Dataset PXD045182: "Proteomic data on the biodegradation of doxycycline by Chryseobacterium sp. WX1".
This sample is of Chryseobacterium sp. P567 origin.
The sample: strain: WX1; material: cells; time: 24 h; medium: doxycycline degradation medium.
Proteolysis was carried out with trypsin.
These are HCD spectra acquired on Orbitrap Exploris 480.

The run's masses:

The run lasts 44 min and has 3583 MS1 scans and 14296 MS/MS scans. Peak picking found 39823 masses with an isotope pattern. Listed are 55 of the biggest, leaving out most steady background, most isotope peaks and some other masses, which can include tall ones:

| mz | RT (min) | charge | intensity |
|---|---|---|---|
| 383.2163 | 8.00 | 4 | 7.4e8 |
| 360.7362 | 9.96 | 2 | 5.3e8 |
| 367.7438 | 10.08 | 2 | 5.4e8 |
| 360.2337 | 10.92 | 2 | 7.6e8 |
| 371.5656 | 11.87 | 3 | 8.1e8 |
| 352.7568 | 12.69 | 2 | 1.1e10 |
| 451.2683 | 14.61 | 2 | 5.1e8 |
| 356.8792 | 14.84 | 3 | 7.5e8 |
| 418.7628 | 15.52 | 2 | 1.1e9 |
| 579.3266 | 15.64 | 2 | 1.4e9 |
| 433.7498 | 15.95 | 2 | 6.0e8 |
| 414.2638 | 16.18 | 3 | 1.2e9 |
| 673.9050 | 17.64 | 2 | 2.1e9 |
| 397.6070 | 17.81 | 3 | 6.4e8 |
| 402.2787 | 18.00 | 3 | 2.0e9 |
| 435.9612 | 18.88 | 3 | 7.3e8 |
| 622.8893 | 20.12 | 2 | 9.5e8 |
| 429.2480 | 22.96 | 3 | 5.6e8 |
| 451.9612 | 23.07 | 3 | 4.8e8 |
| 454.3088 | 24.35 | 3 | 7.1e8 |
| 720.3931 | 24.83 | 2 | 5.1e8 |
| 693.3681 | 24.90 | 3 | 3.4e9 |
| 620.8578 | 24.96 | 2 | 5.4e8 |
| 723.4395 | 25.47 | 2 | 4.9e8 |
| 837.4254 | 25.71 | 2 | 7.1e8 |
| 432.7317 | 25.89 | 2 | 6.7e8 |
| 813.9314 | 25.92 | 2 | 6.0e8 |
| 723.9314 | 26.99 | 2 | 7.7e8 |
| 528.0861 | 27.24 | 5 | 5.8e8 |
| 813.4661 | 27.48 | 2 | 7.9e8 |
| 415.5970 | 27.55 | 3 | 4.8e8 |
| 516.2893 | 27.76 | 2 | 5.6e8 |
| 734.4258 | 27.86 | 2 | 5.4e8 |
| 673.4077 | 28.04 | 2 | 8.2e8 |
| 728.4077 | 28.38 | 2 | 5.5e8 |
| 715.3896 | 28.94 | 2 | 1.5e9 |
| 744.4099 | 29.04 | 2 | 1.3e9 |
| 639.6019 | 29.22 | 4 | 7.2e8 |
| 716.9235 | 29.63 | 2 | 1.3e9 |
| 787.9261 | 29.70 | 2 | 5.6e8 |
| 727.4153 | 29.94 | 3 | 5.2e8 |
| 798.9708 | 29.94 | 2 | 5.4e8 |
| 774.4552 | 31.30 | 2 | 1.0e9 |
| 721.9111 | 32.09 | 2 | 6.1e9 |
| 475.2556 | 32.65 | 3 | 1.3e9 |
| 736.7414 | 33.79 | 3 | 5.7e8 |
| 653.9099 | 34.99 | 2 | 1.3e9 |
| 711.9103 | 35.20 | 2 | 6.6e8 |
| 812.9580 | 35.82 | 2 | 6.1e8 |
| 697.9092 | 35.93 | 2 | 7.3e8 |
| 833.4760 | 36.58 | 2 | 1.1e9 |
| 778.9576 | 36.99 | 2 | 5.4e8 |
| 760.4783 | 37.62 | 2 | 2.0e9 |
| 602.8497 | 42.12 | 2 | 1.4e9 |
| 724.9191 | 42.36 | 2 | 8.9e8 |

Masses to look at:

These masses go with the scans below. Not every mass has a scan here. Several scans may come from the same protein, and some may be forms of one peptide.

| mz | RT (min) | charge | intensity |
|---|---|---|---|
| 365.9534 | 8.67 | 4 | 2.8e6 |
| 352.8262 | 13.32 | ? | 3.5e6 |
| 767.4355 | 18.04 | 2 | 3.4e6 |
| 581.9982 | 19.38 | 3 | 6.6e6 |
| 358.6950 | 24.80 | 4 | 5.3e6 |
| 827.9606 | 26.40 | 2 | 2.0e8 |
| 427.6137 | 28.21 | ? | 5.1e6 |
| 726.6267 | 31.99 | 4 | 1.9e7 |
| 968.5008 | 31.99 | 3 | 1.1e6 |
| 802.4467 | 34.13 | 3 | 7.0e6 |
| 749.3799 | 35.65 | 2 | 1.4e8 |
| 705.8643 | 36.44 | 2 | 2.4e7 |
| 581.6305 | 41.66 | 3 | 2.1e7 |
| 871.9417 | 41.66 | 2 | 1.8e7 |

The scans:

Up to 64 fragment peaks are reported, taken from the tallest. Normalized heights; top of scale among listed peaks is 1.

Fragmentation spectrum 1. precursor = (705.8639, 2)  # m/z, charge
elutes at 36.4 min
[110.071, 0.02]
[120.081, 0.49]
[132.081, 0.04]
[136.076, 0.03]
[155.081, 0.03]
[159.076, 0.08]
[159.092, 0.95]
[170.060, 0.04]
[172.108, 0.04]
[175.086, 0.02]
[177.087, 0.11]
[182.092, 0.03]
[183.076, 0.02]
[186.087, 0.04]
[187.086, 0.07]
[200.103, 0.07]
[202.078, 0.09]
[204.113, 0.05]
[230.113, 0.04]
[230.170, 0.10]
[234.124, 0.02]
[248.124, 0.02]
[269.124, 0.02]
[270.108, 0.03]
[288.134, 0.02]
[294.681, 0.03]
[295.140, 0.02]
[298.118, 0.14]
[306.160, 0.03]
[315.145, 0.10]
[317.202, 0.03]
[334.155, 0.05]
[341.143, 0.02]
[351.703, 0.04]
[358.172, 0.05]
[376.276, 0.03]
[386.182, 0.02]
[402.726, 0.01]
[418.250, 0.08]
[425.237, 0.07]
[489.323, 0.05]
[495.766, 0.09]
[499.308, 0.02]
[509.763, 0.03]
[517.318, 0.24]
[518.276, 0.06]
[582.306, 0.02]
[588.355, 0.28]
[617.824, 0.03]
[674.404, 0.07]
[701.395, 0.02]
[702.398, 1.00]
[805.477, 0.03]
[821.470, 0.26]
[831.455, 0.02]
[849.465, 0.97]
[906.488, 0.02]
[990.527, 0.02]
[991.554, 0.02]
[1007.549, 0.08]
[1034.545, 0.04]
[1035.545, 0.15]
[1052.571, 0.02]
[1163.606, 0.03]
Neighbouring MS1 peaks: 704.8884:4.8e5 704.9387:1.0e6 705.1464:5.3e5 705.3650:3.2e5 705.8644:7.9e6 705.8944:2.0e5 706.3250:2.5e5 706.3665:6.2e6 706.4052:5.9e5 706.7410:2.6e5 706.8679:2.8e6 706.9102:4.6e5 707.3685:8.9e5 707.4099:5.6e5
Candidate sequences:
1. [+229.1629]-STVANFWQASA - 0.99
Peak assignments:
b5+ 702.398
b6+ 849.465
immonium W 159.092
immonium F 120.081
b4+ 588.355
a6+ 821.470
b3+ 517.318
b7+ 1035.545
y2+ 177.087
cleaved tag 230.170
internal WQ 315.145
b2+ 418.250
a7+ 1007.549
y2-H2O+ 159.076
a5+ 674.404
internal QA 200.103
y4-H2O+ 358.172
internal FW 334.155
a3+ 489.323
internal QA-CO 172.108
internal AN 186.087
y3-H2O+ 230.113
b8+ 1163.606
internal FW-CO 306.160
b1+ 317.202
y3+ 248.124
b6-H2O+ 831.455
internal WQA 386.182
b3-H2O+ 499.308

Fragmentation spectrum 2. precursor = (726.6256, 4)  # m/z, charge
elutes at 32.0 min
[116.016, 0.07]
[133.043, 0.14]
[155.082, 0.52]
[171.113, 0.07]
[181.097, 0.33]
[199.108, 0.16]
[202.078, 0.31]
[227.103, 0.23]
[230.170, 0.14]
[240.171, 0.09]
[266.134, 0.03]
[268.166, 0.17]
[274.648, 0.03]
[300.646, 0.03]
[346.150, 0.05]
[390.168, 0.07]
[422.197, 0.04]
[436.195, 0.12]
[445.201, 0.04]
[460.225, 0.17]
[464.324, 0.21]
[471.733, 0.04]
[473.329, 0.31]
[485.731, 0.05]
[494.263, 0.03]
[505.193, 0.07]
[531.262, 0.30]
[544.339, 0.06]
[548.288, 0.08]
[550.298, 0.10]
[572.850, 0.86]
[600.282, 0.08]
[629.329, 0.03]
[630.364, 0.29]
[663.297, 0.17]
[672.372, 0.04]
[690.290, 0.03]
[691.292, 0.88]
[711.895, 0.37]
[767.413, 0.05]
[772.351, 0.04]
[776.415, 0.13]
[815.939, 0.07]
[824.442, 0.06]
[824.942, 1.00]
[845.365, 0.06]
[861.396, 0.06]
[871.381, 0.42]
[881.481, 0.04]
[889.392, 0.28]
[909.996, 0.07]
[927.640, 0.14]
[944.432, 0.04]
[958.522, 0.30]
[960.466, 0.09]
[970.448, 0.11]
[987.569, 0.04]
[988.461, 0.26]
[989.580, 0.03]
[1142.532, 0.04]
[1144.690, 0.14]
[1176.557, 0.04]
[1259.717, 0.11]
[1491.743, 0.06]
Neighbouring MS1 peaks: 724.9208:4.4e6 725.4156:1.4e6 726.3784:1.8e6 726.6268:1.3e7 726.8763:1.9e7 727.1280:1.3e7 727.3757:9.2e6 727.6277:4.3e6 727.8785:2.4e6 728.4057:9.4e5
Candidate sequences:
1. [+229.1629]-DDAC[+57.0215]PTVPGLPEYN[+0.9840]GC[+57.0215]PK[+229.1629]PK[+229.1629] - 0.99
Peak assignments:
y10++ 824.942
b4+ 691.292
y6++ 572.850
internal PG 155.082
b6-H2O+ 871.381
y8++ 711.895
internal PT-H2O 181.097
y2+ 473.329
b3+ 531.262
y13++ 958.522
y7++ 630.364
b6+ 889.392
b7+ 988.461
internal PE 227.103
y4++ 464.324
internal PGL 268.166
b2+ 460.225
a4+ 663.297
internal PT 199.108
y4+ 927.640
cleaved tag 230.170
y6+ 1144.690
immonium C(cam) 133.043
y9++ 776.415
y7+ 1259.717
b7-H2O+ 970.448
y10+++ 550.298
a7+ 960.466
internal PEY 390.168
internal PEYN[+0.9840] 505.193
internal GL 171.113
y10-H2O++ 815.939
y12++ 909.996
a6+ 861.396
y5++ 544.339
y9-H2O++ 767.413
b9+ 1142.532
y11++ 881.481
y14+++ 672.372
internal PGLPE 494.263

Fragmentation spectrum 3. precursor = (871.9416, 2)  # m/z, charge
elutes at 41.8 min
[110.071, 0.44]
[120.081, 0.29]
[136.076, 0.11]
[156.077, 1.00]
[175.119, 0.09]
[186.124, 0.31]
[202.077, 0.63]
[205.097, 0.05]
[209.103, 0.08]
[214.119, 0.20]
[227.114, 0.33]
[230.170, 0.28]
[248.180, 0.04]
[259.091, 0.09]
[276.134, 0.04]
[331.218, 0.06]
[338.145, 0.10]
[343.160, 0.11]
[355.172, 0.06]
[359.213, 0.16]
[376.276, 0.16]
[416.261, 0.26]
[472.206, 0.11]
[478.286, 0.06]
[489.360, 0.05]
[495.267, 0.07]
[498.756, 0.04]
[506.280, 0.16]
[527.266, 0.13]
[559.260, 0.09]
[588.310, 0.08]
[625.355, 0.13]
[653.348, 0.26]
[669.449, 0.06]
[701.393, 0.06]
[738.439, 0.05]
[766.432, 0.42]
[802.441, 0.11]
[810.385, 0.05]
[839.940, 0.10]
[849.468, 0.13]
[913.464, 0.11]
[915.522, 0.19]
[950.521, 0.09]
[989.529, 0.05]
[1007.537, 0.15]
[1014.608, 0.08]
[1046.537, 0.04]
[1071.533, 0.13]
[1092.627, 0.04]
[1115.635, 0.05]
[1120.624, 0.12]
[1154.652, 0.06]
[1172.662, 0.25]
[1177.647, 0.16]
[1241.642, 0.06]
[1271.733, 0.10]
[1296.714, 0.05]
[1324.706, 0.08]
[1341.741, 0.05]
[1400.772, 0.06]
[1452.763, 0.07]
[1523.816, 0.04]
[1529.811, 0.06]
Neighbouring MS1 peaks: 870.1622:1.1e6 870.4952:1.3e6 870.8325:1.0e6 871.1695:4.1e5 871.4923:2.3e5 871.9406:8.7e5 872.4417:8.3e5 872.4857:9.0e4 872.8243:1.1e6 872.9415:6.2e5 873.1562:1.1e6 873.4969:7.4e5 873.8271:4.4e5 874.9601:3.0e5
Candidate sequences:
1. [+229.1629]-EFFLM[+15.9949]TGLGFQAH - 0.99
Peak assignments:
y1+ 156.077
immonium H 110.071
b4+ 766.432
y2+ 227.114
immonium F 120.081
cleaved tag 230.170
b3+ 653.348
b9-CH4SO+ 1177.647
b1+ 359.213
b2+ 506.280
b7-CH4SO+ 1007.537
a3+ 625.355
b5-CH4SO+ 849.468
b7+ 1071.533
b8-CH4SO+ 1120.624
b5+ 913.464
y3-NH3+ 338.145
parent-CH4SO++ 839.940
y5+ 559.260
b6-CH4SO+ 950.521
b10-CH4SO+ 1324.706
y2-H2O+ 209.103
b11-CH4SO+ 1452.763
b9+ 1241.642
a1+ 331.218
y3+ 355.172
a2+ 478.286
a4+ 738.439
internal GF 205.097
internal FQ 276.134
b12-CH4SO+ 1523.816

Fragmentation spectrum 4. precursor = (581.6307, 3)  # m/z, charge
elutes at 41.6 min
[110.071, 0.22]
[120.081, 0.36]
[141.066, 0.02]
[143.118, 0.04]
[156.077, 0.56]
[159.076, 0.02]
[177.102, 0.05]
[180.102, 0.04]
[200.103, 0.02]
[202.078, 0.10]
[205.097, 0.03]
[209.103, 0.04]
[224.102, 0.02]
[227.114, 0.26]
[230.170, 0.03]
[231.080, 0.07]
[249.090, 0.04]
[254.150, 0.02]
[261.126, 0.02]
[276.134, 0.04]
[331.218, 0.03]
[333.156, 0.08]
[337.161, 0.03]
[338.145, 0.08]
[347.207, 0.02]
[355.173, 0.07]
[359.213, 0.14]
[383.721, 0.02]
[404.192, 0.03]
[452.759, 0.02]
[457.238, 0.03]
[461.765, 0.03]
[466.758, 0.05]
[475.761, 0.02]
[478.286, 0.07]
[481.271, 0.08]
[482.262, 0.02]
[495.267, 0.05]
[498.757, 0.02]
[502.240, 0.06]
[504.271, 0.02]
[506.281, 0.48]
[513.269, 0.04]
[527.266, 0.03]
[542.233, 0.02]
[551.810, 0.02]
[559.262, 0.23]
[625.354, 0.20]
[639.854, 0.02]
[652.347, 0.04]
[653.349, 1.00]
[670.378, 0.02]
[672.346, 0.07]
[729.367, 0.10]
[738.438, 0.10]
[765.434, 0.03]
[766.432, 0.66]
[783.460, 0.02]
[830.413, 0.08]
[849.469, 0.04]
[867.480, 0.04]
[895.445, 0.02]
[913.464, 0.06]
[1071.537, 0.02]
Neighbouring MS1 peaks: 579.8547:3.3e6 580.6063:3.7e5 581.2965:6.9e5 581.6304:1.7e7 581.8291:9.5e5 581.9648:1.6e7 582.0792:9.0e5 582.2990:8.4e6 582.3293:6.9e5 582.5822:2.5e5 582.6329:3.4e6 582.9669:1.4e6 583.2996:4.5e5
Same neutral mass as scan 3, in a different charge state and at about the same time. The peaks in common include scan 3's b3+, b4+, b5+, b7+, y1+, y2+, y3+ and y5+.
Candidate sequences:
1. [+229.1629]-EFFLM[+15.9949]TGLGFQAH - 0.99
Peak assignments:
b3+ 653.349
b4+ 766.432
y1+ 156.077
b2+ 506.281
immonium F 120.081
y2+ 227.114
y5+ 559.262
immonium H 110.071
a3+ 625.354
b1+ 359.213
a4+ 738.438
y7+ 729.367
y8+ 830.413
internal GFQ 333.156
y3-NH3+ 338.145
y6+ 672.346
a2+ 478.286
y3+ 355.173
internal M[+15.9949]T-H2O 231.080
b5+ 913.464
y4+ 502.240
internal GF-CO 177.102
y2-H2O+ 209.103
b5-CH4SO+ 849.469
internal M[+15.9949]T 249.090
internal FQ 276.134
y3-H2O+ 337.161
internal GFQA 404.192
internal GF 205.097
cleaved tag 230.170
a1+ 331.218
b7+ 1071.537
internal TG 159.076
internal QA 200.103
internal LM[+15.9949] 261.126
internal TG-H2O 141.066
y5-NH3+ 542.233

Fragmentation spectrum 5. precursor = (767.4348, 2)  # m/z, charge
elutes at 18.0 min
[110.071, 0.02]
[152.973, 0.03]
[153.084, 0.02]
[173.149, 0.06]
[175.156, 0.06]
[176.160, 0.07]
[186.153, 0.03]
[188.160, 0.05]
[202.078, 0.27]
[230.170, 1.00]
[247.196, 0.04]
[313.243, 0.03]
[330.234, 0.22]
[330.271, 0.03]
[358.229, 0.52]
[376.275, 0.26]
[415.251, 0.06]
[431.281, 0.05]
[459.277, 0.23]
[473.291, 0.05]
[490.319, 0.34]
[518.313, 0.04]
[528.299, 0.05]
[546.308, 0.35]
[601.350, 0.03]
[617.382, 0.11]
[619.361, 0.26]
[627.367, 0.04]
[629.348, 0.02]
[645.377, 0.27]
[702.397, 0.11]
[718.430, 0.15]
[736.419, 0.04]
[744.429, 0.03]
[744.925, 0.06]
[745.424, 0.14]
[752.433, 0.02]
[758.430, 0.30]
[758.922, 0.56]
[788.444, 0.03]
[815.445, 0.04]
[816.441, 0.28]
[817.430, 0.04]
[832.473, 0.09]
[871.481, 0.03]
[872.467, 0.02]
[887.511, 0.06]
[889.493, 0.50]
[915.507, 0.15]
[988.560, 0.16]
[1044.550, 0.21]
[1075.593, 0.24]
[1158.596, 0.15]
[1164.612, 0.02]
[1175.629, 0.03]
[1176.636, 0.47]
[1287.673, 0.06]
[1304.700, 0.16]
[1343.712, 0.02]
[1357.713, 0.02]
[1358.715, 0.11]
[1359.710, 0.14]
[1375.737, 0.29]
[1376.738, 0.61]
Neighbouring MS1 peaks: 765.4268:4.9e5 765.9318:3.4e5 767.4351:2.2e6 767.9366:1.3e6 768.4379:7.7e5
Candidate sequences:
1. [+229.1629]-QTSVGNVENK[+229.1629] - 0.99
Peak assignments:
cleaved tag 230.170
parent-NH3++ 758.922
b1+ 358.229
y6+ 889.493
y9+ 1176.636
b3+ 546.308
y2+ 490.319
parent-H2O++ 758.430
b6+ 816.441
b4+ 645.377
y3+ 619.361
y1+ 376.275
y8+ 1075.593
b2+ 459.277
a1+ 330.234
b8+ 1044.550
y7+ 988.560
b7+ 915.507
y4+ 718.430
b9+ 1158.596
b5+ 702.397
a4+ 617.382
y5+ 832.473
a7+ 887.511
b3-H2O+ 528.299
a2+ 431.281
y2-NH3+ 473.291
y5-NH3+ 815.445
b4-H2O+ 627.367
a3+ 518.313
a6+ 788.444
y6-H2O+ 871.481
y3-H2O+ 601.350
y6-NH3+ 872.467

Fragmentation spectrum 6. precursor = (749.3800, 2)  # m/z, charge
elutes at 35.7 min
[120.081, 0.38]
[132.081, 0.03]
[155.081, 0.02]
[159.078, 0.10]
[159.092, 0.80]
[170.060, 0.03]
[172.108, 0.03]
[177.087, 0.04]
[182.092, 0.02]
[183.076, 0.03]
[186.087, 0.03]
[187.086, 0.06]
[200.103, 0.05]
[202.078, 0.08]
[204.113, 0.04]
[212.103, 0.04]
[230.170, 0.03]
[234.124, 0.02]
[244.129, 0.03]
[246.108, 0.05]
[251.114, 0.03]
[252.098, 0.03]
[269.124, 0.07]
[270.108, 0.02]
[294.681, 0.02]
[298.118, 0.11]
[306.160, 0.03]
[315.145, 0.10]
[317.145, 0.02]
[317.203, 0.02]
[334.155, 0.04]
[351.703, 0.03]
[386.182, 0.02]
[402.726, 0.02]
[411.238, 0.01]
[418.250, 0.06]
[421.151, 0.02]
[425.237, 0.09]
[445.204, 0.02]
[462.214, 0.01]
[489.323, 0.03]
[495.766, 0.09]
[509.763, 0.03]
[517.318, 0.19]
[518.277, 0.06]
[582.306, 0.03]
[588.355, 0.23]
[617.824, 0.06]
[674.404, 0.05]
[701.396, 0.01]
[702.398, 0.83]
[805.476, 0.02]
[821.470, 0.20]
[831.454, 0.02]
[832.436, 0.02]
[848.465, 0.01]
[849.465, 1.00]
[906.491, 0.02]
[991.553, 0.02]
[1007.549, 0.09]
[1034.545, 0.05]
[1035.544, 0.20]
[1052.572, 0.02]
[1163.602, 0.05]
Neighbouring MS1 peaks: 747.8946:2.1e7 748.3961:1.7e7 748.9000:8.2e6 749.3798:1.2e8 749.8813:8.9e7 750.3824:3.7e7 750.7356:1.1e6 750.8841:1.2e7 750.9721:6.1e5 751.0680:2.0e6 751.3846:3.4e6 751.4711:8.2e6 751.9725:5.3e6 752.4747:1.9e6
Against scan 1, this peptide measures about 87.03 Da heavier. The peaks in common include scan 1's b1+, b2+, b3+, b4+, b5+, b6+, b7+ and b8+.
Candidate sequences:
1. [+229.1629]-STVANFWQASAS - 0.99
Peak assignments:
b6+ 849.465
b5+ 702.398
immonium W 159.092
immonium F 120.081
b4+ 588.355
a6+ 821.470
b7+ 1035.544
b3+ 517.318
internal WQ 315.145
y2-H2O+ 159.078
a7+ 1007.549
b2+ 418.250
internal QA 200.103
y3-H2O+ 246.108
a5+ 674.404
b8+ 1163.602
internal FW 334.155
y2+ 177.087
a3+ 489.323
cleaved tag 230.170
internal AN 186.087
internal QA-CO 172.108
internal FW-CO 306.160
y5-H2O+ 445.204
b1+ 317.203
y4-H2O+ 317.145
b6-H2O+ 831.454
internal WQA 386.182
b6-NH3+ 832.436
internal FWQ 462.214

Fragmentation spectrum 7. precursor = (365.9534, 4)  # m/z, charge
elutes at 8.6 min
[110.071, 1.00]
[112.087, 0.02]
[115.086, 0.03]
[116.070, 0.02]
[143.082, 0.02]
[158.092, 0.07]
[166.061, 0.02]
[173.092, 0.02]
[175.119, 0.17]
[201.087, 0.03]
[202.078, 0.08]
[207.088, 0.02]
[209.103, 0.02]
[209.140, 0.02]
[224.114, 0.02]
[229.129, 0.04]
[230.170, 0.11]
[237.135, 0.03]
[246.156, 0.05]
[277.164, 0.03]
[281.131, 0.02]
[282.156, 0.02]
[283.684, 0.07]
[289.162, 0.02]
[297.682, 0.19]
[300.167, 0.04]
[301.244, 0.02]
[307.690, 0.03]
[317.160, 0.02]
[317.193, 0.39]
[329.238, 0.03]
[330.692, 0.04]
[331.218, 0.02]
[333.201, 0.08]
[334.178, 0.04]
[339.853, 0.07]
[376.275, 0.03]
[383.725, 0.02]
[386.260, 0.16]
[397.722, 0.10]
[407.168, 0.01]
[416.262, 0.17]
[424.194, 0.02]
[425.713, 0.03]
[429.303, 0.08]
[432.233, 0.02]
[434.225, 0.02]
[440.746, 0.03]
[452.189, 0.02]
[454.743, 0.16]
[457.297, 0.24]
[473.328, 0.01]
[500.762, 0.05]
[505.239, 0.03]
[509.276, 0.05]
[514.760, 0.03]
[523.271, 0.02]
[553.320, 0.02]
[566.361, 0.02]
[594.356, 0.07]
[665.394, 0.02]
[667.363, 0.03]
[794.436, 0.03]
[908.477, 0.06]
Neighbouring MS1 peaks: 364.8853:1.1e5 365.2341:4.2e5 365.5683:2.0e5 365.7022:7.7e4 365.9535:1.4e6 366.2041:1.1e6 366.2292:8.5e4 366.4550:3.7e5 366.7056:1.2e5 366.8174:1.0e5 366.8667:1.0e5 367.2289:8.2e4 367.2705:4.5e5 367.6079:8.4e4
Candidate sequences:
1. [+229.1629]-VGAHAENHVAAR - 0.99
Peak assignments:
immonium H 110.071
y3+ 317.193
b3+ 457.297
b4++ 297.682
y1+ 175.119
y4+ 416.262
b2+ 386.260
b7++ 454.743
cleaved tag 230.170
b6++ 397.722
b5++ 333.201
a3+ 429.303
b4+ 594.356
y1-NH3+ 158.092
b7+ 908.477
y2+ 246.156
y2-NH3+ 229.129
y3-NH3+ 300.167
y5++ 277.164
b1+ 329.238
internal HV 237.135
internal AA-CO 115.086
y6+ 667.363
internal AE 201.087
b6+ 794.436
y8-NH3++ 425.713
b8-NH3++ 514.760
b8++ 523.271
b5+ 665.394
a4+ 566.361
y8++ 434.225
internal AA 143.082
internal AE-CO 173.092
internal AH 209.103
internal HV-CO 209.140
y5+ 553.320
immonium R-NH3 112.087
a1+ 301.244
internal HAEN 452.189

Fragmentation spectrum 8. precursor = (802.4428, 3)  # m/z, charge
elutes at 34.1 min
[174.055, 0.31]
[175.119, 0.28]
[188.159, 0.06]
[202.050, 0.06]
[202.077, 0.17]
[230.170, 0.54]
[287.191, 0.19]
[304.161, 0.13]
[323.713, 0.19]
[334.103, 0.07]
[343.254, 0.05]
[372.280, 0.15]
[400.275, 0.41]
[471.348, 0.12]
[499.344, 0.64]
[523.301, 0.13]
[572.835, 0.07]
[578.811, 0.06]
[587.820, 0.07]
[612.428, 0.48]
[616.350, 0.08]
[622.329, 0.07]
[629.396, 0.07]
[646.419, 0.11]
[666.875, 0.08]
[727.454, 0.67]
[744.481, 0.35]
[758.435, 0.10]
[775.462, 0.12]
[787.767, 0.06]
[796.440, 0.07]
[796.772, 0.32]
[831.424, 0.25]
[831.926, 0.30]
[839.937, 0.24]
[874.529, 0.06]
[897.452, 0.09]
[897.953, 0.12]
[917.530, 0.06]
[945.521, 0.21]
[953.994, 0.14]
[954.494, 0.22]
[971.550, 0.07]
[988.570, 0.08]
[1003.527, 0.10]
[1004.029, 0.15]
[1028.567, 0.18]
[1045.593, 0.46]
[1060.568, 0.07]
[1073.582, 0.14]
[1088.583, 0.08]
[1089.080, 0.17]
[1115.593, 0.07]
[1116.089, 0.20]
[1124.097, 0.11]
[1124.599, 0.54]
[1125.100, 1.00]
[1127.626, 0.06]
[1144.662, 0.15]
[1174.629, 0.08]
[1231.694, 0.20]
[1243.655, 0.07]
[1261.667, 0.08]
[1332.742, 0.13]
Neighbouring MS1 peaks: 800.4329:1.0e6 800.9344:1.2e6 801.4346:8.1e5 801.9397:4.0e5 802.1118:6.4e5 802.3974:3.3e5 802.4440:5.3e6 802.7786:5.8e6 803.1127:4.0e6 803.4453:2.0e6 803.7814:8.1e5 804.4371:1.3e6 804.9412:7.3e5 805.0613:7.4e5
Candidate sequences:
1. [+229.1629]-GLVIDW[+31.9898]QTSVGNVENK[+229.1629]R - 0.90
Peak assignments:
b5+ 727.454
b3+ 499.344
cleaved tag 230.170
b4+ 612.428
y7+ 1045.593
b2+ 400.275
parent-NH3+++ 796.772
y12-NH3++ isotope 831.926
y1+ 175.119
y12-NH3++ 831.424
y12++ 839.937
y14++ isotope 954.494
b6+ 945.521
y9+ 1231.694
b1+ 287.191
y3++ 323.713
y7-NH3+ 1028.567
a2+ 372.280
y8+ 1144.662
y15++ isotope 1004.029
b7+ 1073.582
y14++ 953.994
y10+ 1332.742
y7++ 523.301
y13++ isotope 897.953
y4+ 775.462
a3+ 471.348
y3+ 646.419
y4-NH3+ 758.435
y15++ 1003.527
y13++ 897.452
y6+ 988.570
y9++ 616.350
y10++ 666.875
b8+ 1174.629
b9+ 1261.667
y8++ 572.835
internal DW[+31.9898] 334.103
b9-H2O+ 1243.655
y6-NH3+ 971.550
parent-H2O+++ 796.440
y3-NH3+ 629.396
y5+ 874.529
a6+ 917.530
y8-NH3+ 1127.626

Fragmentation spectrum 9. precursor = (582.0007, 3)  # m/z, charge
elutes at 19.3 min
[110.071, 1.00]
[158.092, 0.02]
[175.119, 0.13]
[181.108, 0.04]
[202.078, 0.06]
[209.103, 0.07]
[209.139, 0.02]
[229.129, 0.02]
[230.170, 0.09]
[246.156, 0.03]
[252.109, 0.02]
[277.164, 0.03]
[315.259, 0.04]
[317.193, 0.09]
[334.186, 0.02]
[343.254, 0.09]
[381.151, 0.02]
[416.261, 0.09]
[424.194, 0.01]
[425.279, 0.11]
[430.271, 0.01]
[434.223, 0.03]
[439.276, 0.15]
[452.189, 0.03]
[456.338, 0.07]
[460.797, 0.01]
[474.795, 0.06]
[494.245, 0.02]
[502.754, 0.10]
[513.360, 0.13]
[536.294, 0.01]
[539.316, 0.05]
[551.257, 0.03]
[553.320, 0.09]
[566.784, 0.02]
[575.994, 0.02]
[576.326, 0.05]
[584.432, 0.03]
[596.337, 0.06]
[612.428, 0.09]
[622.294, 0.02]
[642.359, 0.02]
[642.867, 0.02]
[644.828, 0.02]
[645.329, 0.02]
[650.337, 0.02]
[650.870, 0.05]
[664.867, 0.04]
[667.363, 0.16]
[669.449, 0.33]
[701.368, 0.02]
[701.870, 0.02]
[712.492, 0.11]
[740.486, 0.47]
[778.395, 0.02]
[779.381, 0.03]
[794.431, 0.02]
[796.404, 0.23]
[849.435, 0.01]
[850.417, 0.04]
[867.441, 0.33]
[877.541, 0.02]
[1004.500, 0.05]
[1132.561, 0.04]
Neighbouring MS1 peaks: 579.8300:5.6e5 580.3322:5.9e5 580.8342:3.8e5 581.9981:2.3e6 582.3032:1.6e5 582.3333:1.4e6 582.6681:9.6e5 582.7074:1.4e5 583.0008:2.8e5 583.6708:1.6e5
Against scan 7, this peptide measures about 283.20 Da heavier. Shared peaks include scan 7's y1+, y2+, y3+, y4+, y5+, y5++, y6+ and y8++. Moved by the same mass, divided by the ion's charge: that scan's b1+ to 612.428 (b4+ here), b2+ to 669.449 (b5+ here), b3+ to 740.486 (b6+ here), b4+ to 877.541 (b7+ here), b4++ to 439.276 (b7++ here).
Candidate sequences:
1. [+229.1629]-LIGVGAHAENHVAAR - 0.99
Peak assignments:
immonium H 110.071
b6+ 740.486
y8+ 867.441
b5+ 669.449
y7+ 796.404
y6+ 667.363
b7++ 439.276
b3+ 513.360
y1+ 175.119
a6+ 712.492
y9++ 502.754
b4+ 612.428
y5+ 553.320
y4+ 416.261
y3+ 317.193
b1+ 343.254
cleaved tag 230.170
b2+ 456.338
internal AH 209.103
b10++ 596.337
b8++ 474.795
parent-NH3+++ 576.326
b9++ 539.316
y9+ 1004.500
b11++ 664.867
y8-NH3+ 850.417
internal AH-CO 181.108
a1+ 315.259
y11+ 1132.561
y8++ 434.223
a4+ 584.432
y7-NH3+ 779.381
y5++ 277.164
y2+ 246.156
internal HAEN 452.189
y1-NH3+ 158.092
b7+ 877.541
y6-NH3+ 650.337
y7-H2O+ 778.395
internal ENH 381.151
y9-NH3++ 494.245
y14++ isotope 701.870
internal NH 252.109
y11++ 566.784
parent-H2O+++ 575.994
y14++ 701.368
y6++ 334.186
y13++ isotope 645.329
y2-NH3+ 229.129
y13++ 644.828
y5-NH3+ 536.294
y8-H2O+ 849.435
b7-H2O++ 430.271

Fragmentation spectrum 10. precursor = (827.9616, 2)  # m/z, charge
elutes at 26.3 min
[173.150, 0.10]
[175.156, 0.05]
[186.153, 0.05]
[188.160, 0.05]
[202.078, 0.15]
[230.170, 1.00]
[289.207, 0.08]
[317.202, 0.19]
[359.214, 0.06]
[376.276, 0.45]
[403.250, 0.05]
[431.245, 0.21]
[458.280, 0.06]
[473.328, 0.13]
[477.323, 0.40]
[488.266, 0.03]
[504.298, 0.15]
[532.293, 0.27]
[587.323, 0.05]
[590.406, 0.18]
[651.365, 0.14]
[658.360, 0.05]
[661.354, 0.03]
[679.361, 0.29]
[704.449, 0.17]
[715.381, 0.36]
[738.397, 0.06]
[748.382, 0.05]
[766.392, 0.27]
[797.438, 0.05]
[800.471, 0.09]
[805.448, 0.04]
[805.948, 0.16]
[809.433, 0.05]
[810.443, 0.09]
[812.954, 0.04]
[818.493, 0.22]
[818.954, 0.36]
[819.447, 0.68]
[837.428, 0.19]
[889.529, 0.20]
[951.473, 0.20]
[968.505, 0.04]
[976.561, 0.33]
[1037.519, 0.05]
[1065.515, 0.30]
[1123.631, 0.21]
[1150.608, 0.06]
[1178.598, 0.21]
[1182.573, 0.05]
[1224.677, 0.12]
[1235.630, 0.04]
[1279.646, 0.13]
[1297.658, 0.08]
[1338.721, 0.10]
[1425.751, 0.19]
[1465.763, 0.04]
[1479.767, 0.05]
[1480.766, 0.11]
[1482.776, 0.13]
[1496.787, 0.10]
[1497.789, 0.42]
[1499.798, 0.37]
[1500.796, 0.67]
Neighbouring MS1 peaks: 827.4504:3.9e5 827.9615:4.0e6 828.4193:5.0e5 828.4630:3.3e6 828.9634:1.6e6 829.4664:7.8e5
Candidate sequences:
1. [+229.1629]-SNTFSANNLTK[+229.1629] - 0.99
Peak assignments:
cleaved tag 230.170
parent-NH3++ 819.447
y1+ 376.276
y2+ 477.323
parent-H2O++ 818.954
y7+ 976.561
b8+ 1065.515
b4+ 679.361
b3+ 532.293
b5+ 766.392
y5+ 818.493
b2+ 431.245
b9+ 1178.598
y8+ 1123.631
y6+ 889.529
b7+ 951.473
b6+ 837.428
b1+ 317.202
y3+ 590.406
y4+ 704.449
a3+ 504.298
a4+ 651.365
b10+ 1279.646
y9+ 1224.677
y10+ 1338.721
a1+ 289.207
a5+ 738.397
a9+ 1150.608
a2+ 403.250
a8+ 1037.519
a6+ 809.433
b5-H2O+ 748.382
b4-H2O+ 661.354

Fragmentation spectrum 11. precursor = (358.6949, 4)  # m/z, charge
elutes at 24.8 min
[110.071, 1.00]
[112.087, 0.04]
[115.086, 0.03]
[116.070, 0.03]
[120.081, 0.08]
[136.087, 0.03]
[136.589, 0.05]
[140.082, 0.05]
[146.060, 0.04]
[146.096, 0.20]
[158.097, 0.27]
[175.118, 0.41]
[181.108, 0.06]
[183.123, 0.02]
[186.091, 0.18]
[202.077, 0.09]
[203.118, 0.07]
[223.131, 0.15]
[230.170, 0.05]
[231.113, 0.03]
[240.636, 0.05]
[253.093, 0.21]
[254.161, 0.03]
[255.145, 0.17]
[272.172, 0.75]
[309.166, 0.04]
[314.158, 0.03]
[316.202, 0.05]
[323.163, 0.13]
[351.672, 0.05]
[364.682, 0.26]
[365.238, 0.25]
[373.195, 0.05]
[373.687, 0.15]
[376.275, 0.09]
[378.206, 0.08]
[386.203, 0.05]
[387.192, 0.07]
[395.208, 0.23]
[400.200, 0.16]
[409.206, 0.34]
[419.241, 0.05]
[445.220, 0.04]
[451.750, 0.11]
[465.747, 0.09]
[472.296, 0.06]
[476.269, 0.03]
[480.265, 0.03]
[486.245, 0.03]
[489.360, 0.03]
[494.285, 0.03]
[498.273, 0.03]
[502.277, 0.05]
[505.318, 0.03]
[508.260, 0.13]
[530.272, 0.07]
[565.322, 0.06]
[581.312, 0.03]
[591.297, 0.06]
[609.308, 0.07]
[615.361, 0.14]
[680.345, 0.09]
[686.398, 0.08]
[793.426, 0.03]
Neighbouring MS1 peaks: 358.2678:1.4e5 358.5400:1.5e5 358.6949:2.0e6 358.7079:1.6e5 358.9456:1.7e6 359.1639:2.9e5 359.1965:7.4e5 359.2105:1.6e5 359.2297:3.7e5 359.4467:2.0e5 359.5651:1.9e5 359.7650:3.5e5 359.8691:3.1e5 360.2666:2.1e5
Candidate sequences:
1. [+229.1629]-HDYTALT[-18.0106]FPR - 0.90
Peak assignments:
immonium H 110.071
y2+ 272.172
y1+ 175.118
b5++ 409.206
b4-H2O++ 364.682
y2-NH3+ 255.145
b5-H2O++ 400.200
b4++ 373.687
y5+ 615.361
b3++ 323.163
b6++ 465.747
immonium F 120.081
y6+ 686.398
internal T[-18.0106]F-CO 203.118
cleaved tag 230.170
y3+ 419.241
y2++ 136.589
y4+ 502.277
immonium R-NH3 112.087
b3-H2O++ 314.158
y2-H2O+ 254.161
internal T[-18.0106]F 231.113

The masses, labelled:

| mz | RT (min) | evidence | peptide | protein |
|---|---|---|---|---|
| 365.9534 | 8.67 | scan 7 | [+229.1629]-VGAHAENHVAAR | OmpA family protein (A0A411DNB2) |
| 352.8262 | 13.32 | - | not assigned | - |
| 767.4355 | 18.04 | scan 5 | [+229.1629]-QTSVGNVENK[+229.1629] | OmpA family protein (A0A411DNB2) |
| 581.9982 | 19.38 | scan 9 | [+229.1629]-LIGVGAHAENHVAAR | OmpA family protein (A0A411DNB2) |
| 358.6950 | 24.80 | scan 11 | [+229.1629]-HDYTALT[-18.0106]FPR | OmpA family protein (A0A411DNB2) |
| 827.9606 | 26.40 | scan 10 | [+229.1629]-SNTFSANNLTK[+229.1629] | OmpA family protein (A0A411DNB2) |
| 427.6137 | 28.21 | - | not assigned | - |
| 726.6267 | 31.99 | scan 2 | [+229.1629]-DDAC[+57.0215]PTVPGLPEYN[+0.9840]GC[+57.0215]PK[+229.1629]PK[+229.1629] | OmpA family protein (A0A411DNB2) |
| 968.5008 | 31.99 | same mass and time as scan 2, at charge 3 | [+229.1629]-DDAC[+57.0215]PTVPGLPEYN[+0.9840]GC[+57.0215]PK[+229.1629]PK[+229.1629] | OmpA family protein (A0A411DNB2) |
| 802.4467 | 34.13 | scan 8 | [+229.1629]-GLVIDW[+31.9898]QTSVGNVENK[+229.1629]R | OmpA family protein (A0A411DNB2) |
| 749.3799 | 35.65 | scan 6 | [+229.1629]-STVANFWQASAS | OmpA family protein (A0A411DNB2) |
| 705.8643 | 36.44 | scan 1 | [+229.1629]-STVANFWQASA | OmpA family protein (A0A411DNB2) |
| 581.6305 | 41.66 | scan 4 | [+229.1629]-EFFLM[+15.9949]TGLGFQAH | OmpA family protein (A0A411DNB2) |
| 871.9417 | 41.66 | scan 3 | [+229.1629]-EFFLM[+15.9949]TGLGFQAH | OmpA family protein (A0A411DNB2) |

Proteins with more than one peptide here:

- Scans 1, 2, 3, 4, 5, 6, 7, 8, 9, 10 and 11: 10 peptides of OmpA family protein (EU348_11990, A0A411DNB2, Chryseobacterium indologenes). These scans cover residues 29-43, 47-57, 83-99, 105-117, 142-151, 211-222 and 326-345 of its 503 residues.